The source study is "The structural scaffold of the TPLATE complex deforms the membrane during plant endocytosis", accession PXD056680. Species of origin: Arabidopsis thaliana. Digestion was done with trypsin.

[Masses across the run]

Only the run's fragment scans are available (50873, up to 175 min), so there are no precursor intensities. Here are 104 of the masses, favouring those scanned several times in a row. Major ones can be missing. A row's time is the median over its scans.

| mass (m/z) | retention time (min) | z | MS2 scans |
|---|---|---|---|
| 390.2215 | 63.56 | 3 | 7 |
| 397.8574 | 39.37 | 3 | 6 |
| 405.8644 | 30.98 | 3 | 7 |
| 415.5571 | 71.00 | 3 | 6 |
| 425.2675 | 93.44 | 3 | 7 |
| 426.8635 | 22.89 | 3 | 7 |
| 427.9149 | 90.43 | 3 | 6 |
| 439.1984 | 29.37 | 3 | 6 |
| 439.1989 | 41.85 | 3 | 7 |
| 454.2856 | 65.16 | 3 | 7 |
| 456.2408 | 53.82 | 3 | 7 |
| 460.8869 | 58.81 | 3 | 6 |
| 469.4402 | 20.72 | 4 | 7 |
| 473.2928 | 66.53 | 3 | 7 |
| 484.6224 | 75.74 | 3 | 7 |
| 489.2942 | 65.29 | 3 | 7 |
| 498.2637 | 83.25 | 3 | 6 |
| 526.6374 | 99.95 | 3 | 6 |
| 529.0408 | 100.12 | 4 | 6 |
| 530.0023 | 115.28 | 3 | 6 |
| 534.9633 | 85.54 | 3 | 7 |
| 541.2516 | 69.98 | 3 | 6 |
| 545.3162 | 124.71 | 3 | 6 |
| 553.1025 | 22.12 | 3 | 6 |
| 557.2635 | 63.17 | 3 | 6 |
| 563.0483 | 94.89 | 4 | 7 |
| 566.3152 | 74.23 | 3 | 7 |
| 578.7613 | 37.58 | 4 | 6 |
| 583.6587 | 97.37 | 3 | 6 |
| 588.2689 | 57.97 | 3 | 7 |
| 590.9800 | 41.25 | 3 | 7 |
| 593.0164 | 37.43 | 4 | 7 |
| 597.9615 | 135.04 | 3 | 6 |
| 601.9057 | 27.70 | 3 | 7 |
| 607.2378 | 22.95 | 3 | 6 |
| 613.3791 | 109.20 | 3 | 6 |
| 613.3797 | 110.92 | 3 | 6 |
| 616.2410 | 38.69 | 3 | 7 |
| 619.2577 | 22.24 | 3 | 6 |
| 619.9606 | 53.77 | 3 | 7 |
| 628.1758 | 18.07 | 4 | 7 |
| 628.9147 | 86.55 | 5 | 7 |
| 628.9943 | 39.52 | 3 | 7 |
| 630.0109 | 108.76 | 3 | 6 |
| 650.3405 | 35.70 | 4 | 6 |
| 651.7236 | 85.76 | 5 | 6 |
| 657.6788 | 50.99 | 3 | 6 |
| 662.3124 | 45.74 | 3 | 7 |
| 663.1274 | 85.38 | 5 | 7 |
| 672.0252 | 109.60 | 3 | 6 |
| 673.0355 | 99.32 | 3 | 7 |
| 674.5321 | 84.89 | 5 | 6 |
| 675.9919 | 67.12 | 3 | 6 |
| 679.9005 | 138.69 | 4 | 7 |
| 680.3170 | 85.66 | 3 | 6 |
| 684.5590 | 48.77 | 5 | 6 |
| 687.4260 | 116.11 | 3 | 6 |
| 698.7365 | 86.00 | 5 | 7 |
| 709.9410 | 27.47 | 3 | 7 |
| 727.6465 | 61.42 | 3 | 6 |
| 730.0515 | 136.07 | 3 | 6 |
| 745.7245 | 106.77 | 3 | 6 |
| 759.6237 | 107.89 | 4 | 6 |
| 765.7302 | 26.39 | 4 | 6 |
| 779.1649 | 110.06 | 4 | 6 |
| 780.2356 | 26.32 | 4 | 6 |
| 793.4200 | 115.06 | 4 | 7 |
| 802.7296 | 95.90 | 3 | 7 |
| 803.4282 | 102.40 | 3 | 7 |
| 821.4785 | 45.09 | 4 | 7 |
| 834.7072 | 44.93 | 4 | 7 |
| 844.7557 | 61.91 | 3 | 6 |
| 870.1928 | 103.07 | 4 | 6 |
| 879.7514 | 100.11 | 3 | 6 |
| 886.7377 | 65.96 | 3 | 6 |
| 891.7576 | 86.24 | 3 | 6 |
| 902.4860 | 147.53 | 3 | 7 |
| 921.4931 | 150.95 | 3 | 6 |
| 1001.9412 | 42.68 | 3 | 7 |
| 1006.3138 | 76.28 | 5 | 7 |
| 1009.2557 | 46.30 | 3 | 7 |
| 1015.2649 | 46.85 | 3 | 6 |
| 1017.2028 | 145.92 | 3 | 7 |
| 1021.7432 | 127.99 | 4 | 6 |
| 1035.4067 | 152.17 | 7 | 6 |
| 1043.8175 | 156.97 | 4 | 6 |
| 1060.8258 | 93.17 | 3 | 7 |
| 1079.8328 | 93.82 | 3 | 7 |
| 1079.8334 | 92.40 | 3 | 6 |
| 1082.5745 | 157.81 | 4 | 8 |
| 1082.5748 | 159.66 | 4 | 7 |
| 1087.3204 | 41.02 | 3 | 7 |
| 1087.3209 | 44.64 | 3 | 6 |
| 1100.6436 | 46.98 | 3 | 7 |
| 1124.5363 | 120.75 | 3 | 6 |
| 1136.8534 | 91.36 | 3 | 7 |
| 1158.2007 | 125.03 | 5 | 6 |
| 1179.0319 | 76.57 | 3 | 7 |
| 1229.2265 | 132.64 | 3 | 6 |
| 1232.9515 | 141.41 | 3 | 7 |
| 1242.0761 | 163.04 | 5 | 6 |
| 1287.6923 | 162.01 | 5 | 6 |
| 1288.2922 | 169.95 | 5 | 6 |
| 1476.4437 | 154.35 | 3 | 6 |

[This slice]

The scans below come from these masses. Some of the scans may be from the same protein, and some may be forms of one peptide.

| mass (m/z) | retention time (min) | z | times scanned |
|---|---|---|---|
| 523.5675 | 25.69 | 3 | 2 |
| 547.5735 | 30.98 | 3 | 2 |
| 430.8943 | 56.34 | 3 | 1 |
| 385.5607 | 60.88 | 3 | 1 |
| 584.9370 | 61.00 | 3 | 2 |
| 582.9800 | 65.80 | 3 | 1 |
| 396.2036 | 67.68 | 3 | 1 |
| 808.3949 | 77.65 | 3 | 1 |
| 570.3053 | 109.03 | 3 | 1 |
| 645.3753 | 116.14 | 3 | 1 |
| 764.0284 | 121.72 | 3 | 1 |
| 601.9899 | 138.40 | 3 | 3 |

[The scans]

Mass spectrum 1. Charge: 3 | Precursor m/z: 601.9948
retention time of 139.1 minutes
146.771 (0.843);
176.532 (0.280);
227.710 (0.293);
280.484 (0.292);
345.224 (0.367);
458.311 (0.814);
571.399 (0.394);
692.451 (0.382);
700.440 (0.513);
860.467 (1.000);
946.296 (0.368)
Proposed sequence: AQEILELFC(cam)ELIAVR
Conf.: 90%
Peak annotations: [(860.467, "y7"), (458.311, "y4"), (700.440, "y6"), (571.399, "y5"), (345.224, "y3")]

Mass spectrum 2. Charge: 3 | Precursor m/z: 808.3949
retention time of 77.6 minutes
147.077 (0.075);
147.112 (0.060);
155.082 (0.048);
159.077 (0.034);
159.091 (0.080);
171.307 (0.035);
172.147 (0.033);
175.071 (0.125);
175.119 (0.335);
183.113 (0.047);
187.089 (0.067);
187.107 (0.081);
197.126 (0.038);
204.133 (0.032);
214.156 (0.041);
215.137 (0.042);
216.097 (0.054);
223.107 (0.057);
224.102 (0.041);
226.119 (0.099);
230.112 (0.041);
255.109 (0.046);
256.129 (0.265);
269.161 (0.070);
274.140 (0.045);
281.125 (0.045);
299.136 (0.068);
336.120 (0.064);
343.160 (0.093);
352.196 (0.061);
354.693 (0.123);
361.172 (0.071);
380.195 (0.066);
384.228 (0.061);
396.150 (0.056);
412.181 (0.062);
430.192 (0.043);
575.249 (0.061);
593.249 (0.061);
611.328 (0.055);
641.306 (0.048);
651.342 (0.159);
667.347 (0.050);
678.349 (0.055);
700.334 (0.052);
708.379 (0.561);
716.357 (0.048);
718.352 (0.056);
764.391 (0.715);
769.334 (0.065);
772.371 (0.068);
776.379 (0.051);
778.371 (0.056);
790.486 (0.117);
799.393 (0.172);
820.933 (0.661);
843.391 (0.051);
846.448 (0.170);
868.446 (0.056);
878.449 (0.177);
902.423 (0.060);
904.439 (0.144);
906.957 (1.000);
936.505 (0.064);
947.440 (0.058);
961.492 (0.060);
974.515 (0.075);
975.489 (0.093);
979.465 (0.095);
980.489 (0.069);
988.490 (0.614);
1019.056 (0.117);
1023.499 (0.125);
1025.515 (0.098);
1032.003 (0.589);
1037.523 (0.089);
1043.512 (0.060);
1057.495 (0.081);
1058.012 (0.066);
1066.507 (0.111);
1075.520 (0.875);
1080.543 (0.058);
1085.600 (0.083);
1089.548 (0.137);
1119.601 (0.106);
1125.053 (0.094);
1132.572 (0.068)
Proposed sequence: SSVSSYGDLPELQRPETSSLDR
Conf.: 99%
Peak annotations: [(906.957, "y16^2+"), (1075.520, "y19^2+"), (764.391, "y13^2+"), (820.933, "y14^2+"), (988.490, "y17^2+"), (1032.003, "y18^2+"), (175.119, "y1"), (256.129, "b3-H2O"), (878.449, "y15^2+"), (651.342, "y11^2+"), (904.439, "y8"), (1023.499, "y18-NH3^2+"), (175.071, "b2"), (1066.507, "y19-H2O^2+"), (343.160, "b4-H2O"), (187.107, "int(SV)"), (147.077, "a2"), (361.172, "b4"), (336.120, "int(YGD)"), (1043.512, "y9-NH3"), (678.349, "y6"), (274.140, "b3"), (430.192, "b5-H2O")]

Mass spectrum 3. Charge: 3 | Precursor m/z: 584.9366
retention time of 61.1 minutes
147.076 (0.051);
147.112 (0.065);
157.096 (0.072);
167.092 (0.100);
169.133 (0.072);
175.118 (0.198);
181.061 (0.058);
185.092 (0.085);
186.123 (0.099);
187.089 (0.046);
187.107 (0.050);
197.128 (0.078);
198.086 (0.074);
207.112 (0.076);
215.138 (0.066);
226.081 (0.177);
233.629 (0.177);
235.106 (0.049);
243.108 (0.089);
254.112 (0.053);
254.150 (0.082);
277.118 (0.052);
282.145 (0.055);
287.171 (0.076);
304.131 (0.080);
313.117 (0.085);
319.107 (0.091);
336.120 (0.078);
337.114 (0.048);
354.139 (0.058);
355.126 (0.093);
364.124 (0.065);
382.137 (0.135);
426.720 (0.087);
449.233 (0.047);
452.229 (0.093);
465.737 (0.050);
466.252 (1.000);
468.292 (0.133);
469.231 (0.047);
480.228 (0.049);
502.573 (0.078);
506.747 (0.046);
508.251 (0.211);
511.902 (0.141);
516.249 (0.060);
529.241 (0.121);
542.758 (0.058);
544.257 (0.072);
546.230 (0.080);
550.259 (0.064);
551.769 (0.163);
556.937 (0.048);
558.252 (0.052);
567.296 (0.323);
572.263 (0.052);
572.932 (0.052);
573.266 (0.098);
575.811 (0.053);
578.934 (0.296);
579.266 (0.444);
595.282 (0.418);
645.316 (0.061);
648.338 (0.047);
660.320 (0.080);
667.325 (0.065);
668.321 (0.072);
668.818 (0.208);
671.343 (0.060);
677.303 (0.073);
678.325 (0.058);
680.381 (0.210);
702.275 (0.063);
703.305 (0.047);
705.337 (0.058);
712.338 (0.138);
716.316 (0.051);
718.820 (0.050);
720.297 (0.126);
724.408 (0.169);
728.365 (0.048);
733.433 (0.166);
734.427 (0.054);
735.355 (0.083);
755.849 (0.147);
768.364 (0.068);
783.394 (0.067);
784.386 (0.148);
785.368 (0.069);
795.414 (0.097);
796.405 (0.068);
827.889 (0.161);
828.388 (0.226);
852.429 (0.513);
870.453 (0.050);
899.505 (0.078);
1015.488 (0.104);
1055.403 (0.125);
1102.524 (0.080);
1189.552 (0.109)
Proposed sequence: QNSSFSSYGDLTPH(cam)R
Conf.: 75%
Peak annotations: [(466.252, "y3"), (852.429, "y7"), (579.266, "precursor-NH3^3+"), (595.282, "y10^2+"), (567.296, "y4"), (578.934, "precursor-H2O^3+"), (508.251, "y8^2+"), (680.381, "y5"), (668.818, "y11^2+"), (175.118, "y1"), (226.081, "b2-NH3"), (233.629, "y3^2+"), (551.769, "y9^2+"), (755.849, "y13^2+"), (712.338, "y12^2+"), (720.297, "b7-H2O"), (1055.403, "b10-H2O"), (1189.552, "y10"), (1015.488, "y8"), (795.414, "y6"), (243.108, "b2"), (426.720, "y7^2+"), (313.117, "b3-NH3"), (546.230, "b5-H2O"), (1102.524, "y9"), (197.128, "int(LT-H2O)"), (336.120, "int(YGD)"), (207.112, "int(SF-CO)"), (215.138, "int(LT)"), (542.758, "y9-H2O^2+"), (235.106, "int(SF)")]

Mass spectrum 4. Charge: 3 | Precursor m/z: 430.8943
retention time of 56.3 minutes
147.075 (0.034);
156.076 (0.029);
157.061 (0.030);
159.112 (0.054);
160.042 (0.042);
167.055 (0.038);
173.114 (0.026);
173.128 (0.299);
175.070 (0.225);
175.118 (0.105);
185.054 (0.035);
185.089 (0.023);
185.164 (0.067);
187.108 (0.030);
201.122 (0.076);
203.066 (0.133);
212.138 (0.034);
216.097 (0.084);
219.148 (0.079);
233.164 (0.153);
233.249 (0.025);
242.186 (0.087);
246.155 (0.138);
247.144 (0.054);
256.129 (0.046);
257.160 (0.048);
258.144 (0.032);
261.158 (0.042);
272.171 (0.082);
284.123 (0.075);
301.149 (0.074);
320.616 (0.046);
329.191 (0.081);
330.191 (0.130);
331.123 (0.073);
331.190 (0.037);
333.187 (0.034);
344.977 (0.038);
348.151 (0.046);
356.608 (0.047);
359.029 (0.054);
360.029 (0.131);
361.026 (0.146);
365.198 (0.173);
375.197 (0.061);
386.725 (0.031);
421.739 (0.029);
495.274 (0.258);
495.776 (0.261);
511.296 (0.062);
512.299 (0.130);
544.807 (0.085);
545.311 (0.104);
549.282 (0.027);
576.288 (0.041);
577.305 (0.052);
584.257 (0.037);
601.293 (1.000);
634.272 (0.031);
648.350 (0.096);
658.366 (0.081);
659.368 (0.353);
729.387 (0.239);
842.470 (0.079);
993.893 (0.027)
Proposed sequence: DSVFLKPEEAR
Conf.: 99%
Peak annotations: [(601.293, "y5"), (495.776, "y8^2+ isotope"), (495.274, "y8^2+"), (729.387, "y6"), (175.070, "a2"), (365.198, "y6^2+"), (233.164, "int(FL-CO)"), (246.155, "y2"), (203.066, "b2"), (175.118, "y1"), (545.311, "y9^2+ isotope"), (242.186, "int(LK)"), (544.807, "y9^2+"), (842.470, "y7"), (219.148, "int(VF-CO)"), (284.123, "b3-H2O"), (301.149, "y5^2+"), (375.197, "y3"), (247.144, "int(VF)"), (159.112, "int(SV-CO)"), (261.158, "int(FL)"), (185.054, "b2-H2O"), (187.108, "int(SV)"), (421.739, "y7^2+")]

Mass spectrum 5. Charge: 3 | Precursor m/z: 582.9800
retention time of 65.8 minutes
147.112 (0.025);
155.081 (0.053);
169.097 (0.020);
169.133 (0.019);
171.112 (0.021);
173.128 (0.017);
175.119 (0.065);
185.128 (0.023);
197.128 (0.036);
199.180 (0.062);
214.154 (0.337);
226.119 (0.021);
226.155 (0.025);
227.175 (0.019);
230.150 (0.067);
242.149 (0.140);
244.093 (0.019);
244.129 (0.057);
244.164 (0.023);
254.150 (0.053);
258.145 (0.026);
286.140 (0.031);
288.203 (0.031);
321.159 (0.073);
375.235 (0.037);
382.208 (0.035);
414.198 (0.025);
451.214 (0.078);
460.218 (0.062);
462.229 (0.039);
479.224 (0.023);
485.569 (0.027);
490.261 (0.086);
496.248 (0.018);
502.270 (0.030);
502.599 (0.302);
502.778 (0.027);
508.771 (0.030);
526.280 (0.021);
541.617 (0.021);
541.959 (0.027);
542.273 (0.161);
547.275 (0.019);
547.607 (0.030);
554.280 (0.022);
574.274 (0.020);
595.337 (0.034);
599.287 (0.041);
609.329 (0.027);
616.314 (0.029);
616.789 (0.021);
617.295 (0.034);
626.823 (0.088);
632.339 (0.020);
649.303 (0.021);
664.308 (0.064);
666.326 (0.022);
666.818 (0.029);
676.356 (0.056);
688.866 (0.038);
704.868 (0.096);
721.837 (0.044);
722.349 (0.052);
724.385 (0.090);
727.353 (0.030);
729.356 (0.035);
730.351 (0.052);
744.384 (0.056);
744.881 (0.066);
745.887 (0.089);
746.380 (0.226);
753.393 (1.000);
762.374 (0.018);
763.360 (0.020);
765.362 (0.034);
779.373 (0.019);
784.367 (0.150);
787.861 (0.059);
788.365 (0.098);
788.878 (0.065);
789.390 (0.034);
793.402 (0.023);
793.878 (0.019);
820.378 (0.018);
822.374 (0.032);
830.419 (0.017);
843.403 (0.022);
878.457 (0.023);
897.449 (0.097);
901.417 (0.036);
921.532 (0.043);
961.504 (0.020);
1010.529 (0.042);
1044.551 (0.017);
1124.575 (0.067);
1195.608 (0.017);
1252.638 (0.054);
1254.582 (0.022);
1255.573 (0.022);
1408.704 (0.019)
Proposed sequence: (cam)-IAPGVGANLLGQHSAER
Conf.: 85%
Peak annotations: [(753.393, "y15^2+"), (214.154, "a2"), (502.599, "y15^3+"), (784.367, "y7"), (242.149, "b2"), (897.449, "y8"), (704.868, "y14^2+"), (626.823, "y12^2+"), (1124.575, "y10"), (744.881, "y15-NH3^2+"), (175.119, "y1"), (199.180, "int(LL-CO)"), (676.356, "y13^2+"), (744.384, "y15-H2O^2+"), (1252.638, "y12"), (155.081, "int(PG)"), (254.150, "int(PGV)"), (1010.529, "y9"), (599.287, "y5"), (462.229, "y4"), (382.208, "int(PGVGA)"), (727.353, "y6"), (554.280, "y10-NH3^2+"), (171.112, "b1"), (226.119, "int(APG)"), (526.280, "y16^3+"), (169.097, "int(AP)"), (227.175, "int(LL)"), (496.248, "int(PGVGAN)"), (1195.608, "y11")]

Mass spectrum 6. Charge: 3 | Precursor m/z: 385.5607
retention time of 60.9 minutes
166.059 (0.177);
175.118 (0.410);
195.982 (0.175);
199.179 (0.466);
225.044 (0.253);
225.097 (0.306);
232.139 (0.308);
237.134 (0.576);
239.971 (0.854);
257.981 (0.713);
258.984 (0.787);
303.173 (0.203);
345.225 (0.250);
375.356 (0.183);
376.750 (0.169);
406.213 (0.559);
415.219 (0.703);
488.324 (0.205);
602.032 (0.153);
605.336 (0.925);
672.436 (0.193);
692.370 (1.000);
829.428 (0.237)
Proposed sequence: LLVHSPYIGR
Conf.: 99%
Peak annotations: [(692.370, "y6"), (605.336, "y5"), (415.219, "y7^2+"), (237.134, "int(VH)"), (406.213, "y7-H2O^2+"), (199.179, "a2"), (175.118, "y1"), (232.139, "y2"), (225.097, "int(HS)"), (345.225, "y3"), (829.428, "y7"), (303.173, "y5^2+")]

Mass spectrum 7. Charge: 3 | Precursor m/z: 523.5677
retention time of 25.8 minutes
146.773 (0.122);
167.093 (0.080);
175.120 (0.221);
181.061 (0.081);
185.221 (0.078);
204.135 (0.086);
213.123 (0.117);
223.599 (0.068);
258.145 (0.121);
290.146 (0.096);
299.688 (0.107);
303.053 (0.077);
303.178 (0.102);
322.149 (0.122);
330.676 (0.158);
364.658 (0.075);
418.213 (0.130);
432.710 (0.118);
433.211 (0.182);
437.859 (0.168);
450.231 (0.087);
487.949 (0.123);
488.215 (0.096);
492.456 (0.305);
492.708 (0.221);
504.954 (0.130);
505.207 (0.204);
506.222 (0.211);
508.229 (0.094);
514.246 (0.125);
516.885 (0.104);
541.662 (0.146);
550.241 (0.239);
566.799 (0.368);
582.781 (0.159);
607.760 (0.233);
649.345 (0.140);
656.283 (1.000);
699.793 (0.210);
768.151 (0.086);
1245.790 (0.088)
Proposed sequence: none found

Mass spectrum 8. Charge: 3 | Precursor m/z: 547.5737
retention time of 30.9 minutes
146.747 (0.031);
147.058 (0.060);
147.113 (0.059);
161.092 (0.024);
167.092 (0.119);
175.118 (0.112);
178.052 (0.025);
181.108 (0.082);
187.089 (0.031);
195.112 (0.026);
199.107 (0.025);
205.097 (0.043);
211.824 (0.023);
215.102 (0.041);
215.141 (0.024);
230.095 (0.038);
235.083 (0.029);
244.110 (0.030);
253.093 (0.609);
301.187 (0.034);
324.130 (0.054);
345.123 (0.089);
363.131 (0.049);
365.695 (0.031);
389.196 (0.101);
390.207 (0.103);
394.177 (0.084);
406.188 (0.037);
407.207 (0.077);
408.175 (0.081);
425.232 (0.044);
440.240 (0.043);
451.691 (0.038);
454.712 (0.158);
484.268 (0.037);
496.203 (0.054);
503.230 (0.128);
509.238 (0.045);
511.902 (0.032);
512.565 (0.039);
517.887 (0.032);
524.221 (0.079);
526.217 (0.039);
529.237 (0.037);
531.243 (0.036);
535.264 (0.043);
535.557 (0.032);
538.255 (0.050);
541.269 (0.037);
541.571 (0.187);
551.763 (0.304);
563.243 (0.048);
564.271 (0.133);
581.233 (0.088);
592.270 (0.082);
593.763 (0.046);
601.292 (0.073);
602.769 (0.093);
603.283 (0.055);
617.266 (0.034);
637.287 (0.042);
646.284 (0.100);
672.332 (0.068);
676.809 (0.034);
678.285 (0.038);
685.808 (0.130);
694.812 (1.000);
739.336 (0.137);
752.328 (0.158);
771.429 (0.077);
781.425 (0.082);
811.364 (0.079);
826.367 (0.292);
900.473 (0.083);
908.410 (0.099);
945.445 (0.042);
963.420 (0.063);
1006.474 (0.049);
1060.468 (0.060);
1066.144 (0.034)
Proposed sequence: HDPSSGPHSFSDNTR
Conf.: 99%
Peak annotations: [(694.812, "y13^2+"), (253.093, "b2"), (826.367, "y7"), (541.571, "precursor-H2O^3+"), (752.328, "y14^2+"), (739.336, "y6"), (685.808, "y13-H2O^2+"), (175.118, "y1"), (390.207, "y3"), (646.284, "y12^2+"), (602.769, "y11^2+"), (581.233, "b6"), (592.270, "y5"), (408.175, "b8^2+"), (963.420, "y8"), (1060.468, "y9"), (593.763, "y11-H2O^2+"), (637.287, "y12-H2O^2+"), (451.691, "b9^2+"), (678.285, "b7"), (235.083, "b2-H2O")]

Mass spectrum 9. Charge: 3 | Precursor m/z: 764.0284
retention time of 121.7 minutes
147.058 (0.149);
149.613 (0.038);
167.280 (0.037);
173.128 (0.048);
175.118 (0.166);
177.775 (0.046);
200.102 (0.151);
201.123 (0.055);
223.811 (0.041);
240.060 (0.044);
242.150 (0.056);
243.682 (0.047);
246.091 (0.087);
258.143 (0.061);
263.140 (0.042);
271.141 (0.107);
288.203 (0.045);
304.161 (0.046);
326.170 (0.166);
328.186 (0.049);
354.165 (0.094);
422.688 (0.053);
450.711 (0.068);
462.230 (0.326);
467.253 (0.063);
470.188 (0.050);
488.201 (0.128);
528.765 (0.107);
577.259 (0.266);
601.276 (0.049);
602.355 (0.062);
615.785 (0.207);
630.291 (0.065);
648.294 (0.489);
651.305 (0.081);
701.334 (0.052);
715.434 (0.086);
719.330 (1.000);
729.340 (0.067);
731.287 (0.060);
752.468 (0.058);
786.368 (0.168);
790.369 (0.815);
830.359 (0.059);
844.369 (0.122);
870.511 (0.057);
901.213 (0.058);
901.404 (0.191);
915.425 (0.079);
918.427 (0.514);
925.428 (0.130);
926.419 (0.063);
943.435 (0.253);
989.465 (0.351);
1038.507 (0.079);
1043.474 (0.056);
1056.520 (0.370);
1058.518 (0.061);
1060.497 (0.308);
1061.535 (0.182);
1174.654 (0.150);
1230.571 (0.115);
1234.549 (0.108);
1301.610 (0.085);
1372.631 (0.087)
Proposed sequence: not identified

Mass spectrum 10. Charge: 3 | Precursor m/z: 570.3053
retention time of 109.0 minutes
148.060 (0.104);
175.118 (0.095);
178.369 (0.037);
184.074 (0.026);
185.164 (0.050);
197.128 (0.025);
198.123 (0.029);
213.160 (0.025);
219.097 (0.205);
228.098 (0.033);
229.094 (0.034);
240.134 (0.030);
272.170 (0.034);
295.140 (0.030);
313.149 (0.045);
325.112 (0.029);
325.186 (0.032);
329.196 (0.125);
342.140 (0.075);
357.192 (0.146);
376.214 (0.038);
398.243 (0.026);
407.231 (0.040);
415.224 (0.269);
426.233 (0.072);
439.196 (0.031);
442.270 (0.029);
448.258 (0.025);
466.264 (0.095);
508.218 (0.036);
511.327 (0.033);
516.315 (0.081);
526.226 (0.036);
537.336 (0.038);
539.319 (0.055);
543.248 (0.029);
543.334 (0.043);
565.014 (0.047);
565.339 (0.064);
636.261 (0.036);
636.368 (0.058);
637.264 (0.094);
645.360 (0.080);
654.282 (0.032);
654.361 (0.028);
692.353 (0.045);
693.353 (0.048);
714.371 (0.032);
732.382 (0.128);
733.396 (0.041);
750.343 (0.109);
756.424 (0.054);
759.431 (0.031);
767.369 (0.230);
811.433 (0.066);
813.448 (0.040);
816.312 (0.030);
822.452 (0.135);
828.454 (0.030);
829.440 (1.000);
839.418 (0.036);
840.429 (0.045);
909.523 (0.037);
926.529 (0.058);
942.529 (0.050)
Proposed sequence: (ac)-ANNPSQLLPSELIDR
Conf.: 90%
Peak annotations: [(829.440, "y7"), (415.224, "y7^2+"), (767.369, "b7"), (732.382, "y6"), (750.343, "b7-NH3"), (175.118, "y1"), (637.264, "b6-NH3"), (516.315, "y4"), (645.360, "y5"), (342.140, "b3"), (426.233, "int(PSQL)"), (811.433, "y7-H2O"), (636.368, "int(PSQLLP)"), (539.319, "int(PSQLL)"), (942.529, "y8"), (313.149, "int(PSQ)"), (636.261, "b6-H2O"), (508.218, "b5-H2O"), (526.226, "b5"), (229.094, "int(NN)"), (228.098, "b2"), (654.282, "b6"), (714.371, "y6-H2O"), (439.196, "b4"), (295.140, "int(PSQ-H2O)"), (325.112, "b3-NH3")]

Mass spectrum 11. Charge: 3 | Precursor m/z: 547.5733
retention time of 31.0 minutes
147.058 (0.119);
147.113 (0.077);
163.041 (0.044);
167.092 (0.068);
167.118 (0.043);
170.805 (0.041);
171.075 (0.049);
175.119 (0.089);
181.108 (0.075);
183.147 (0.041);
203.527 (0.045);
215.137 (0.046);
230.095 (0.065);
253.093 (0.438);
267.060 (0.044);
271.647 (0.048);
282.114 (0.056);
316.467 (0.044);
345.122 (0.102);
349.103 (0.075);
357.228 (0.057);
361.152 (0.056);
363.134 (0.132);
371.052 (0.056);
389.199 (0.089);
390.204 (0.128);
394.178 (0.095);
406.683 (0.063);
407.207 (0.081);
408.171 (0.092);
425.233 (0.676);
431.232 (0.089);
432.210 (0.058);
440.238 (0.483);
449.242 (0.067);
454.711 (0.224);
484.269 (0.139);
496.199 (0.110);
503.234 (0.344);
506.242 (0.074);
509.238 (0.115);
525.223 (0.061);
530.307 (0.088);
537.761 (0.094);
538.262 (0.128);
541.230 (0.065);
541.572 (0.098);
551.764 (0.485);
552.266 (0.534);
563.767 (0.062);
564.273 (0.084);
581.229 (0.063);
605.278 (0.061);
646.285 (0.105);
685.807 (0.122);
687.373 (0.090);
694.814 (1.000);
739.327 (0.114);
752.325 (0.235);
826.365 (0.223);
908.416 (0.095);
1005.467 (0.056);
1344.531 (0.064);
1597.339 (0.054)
The same precursor as scan 8 and at about the same time. Shared peaks include that scan's b8^2+, y1, y3, y6, y7, y12^2+, y13^2+ and y14^2+.
Proposed sequence: HDPSSGPHSFSDNTR
Conf.: 99%
Peak annotations: [(694.814, "y13^2+"), (253.093, "b2"), (752.325, "y14^2+"), (826.365, "y7"), (390.204, "y3"), (685.807, "y13-H2O^2+"), (739.327, "y6"), (646.285, "y12^2+"), (541.572, "precursor-H2O^3+"), (408.171, "b8^2+"), (175.119, "y1"), (581.229, "b6"), (525.223, "b10^2+"), (282.114, "b6-H2O^2+")]

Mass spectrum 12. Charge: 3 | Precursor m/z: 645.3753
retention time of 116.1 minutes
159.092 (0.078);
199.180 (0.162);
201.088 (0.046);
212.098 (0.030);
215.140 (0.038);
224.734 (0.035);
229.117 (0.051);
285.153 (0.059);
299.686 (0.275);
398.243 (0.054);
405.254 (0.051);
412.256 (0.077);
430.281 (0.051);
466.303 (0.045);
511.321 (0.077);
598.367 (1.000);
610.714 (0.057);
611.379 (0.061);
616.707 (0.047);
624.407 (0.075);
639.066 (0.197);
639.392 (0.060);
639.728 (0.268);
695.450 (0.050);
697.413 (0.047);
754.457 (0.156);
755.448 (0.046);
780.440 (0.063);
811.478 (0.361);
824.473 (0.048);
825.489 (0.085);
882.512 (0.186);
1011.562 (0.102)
Proposed sequence: LINAVIAEVEAGGVPALAAR
Conf.: 99%
Peak annotations: [(598.367, "y6"), (811.478, "y9"), (299.686, "y6^2+"), (882.512, "y10"), (199.180, "a2"), (754.457, "y8"), (1011.562, "y11"), (511.321, "b5"), (412.256, "b4"), (624.407, "b6"), (285.153, "int(NAV)"), (430.281, "y4"), (229.117, "int(EV)"), (695.450, "b7"), (824.473, "b8"), (201.088, "int(AE)")]

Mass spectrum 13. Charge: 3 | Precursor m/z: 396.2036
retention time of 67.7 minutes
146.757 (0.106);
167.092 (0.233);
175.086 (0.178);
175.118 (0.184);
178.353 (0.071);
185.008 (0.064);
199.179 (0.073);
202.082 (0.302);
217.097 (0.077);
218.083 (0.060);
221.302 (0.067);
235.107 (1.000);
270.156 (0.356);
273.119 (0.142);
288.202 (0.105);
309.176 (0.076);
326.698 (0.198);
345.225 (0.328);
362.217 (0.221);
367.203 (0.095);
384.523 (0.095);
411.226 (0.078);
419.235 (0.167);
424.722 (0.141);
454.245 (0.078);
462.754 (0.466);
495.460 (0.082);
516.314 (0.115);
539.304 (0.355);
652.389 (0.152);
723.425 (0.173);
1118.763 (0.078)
Proposed sequence: DFSNALH(cam)GLR
Conf.: 90%
Peak annotations: [(235.107, "a2"), (462.754, "y8^2+"), (270.156, "y4^2+"), (539.304, "y4"), (345.225, "y3"), (202.082, "int(SN)"), (362.217, "y6^2+"), (326.698, "y5^2+"), (175.118, "y1"), (723.425, "y6"), (419.235, "y7^2+"), (652.389, "y5"), (273.119, "int(SNA)"), (288.202, "y2"), (454.245, "y8-NH3^2+")]

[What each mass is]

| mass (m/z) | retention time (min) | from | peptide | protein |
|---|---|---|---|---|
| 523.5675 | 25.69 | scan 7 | unknown | - |
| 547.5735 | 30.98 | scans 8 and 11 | HDPSSGPHSFSDNTR | Regulator of Vps4 activity in the MVB pathway protein (A0A654EF48) |
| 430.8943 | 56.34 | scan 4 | DSVFLKPEEAR | NOT10 |
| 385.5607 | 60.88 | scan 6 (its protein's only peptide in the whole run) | LLVHSPYIGR | hypothetical protein (A0A178WDD2) (rests on one peptide) |
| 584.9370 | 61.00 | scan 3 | QNSSFSSYGDLTPH(cam)R (uncertain) | Regulator of Vps4 activity in the MVB pathway protein (A0A654EF48), if the peptide is right |
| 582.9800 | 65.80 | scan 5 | (cam)-IAPGVGANLLGQHSAER | Splicing factor 3B subunit 4 (Q8LAF1) |
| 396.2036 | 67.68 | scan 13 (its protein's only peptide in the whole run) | DFSNALH(cam)GLR | Endonuclease or glycosyl hydrolase (A0A654FJZ8) (rests on one peptide) |
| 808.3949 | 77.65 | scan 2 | SSVSSYGDLPELQRPETSSLDR | Regulator of Vps4 activity in the MVB pathway protein (A0A654EF48) |
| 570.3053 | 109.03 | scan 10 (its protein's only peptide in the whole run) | (ac)-ANNPSQLLPSELIDR | LSM5 (rests on one peptide) |
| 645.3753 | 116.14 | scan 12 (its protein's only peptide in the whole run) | LINAVIAEVEAGGVPALAAR | hypothetical protein (A0A7G2DXR5) (rests on one peptide) |
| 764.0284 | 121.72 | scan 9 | unknown | - |
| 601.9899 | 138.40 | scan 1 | AQEILELFC(cam)ELIAVR | Regulator of Vps4 activity in the MVB pathway protein (A0A654EF48) |

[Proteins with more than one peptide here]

- Scans 1, 2, 8 and 11: 3 peptides of Regulator of Vps4 activity in the MVB pathway protein (AN1_LOCUS3453, A0A654EF48). These scans cover residues 74-88, 547-568 and 600-614 of its 619 residues. Scan 3 may belong here too.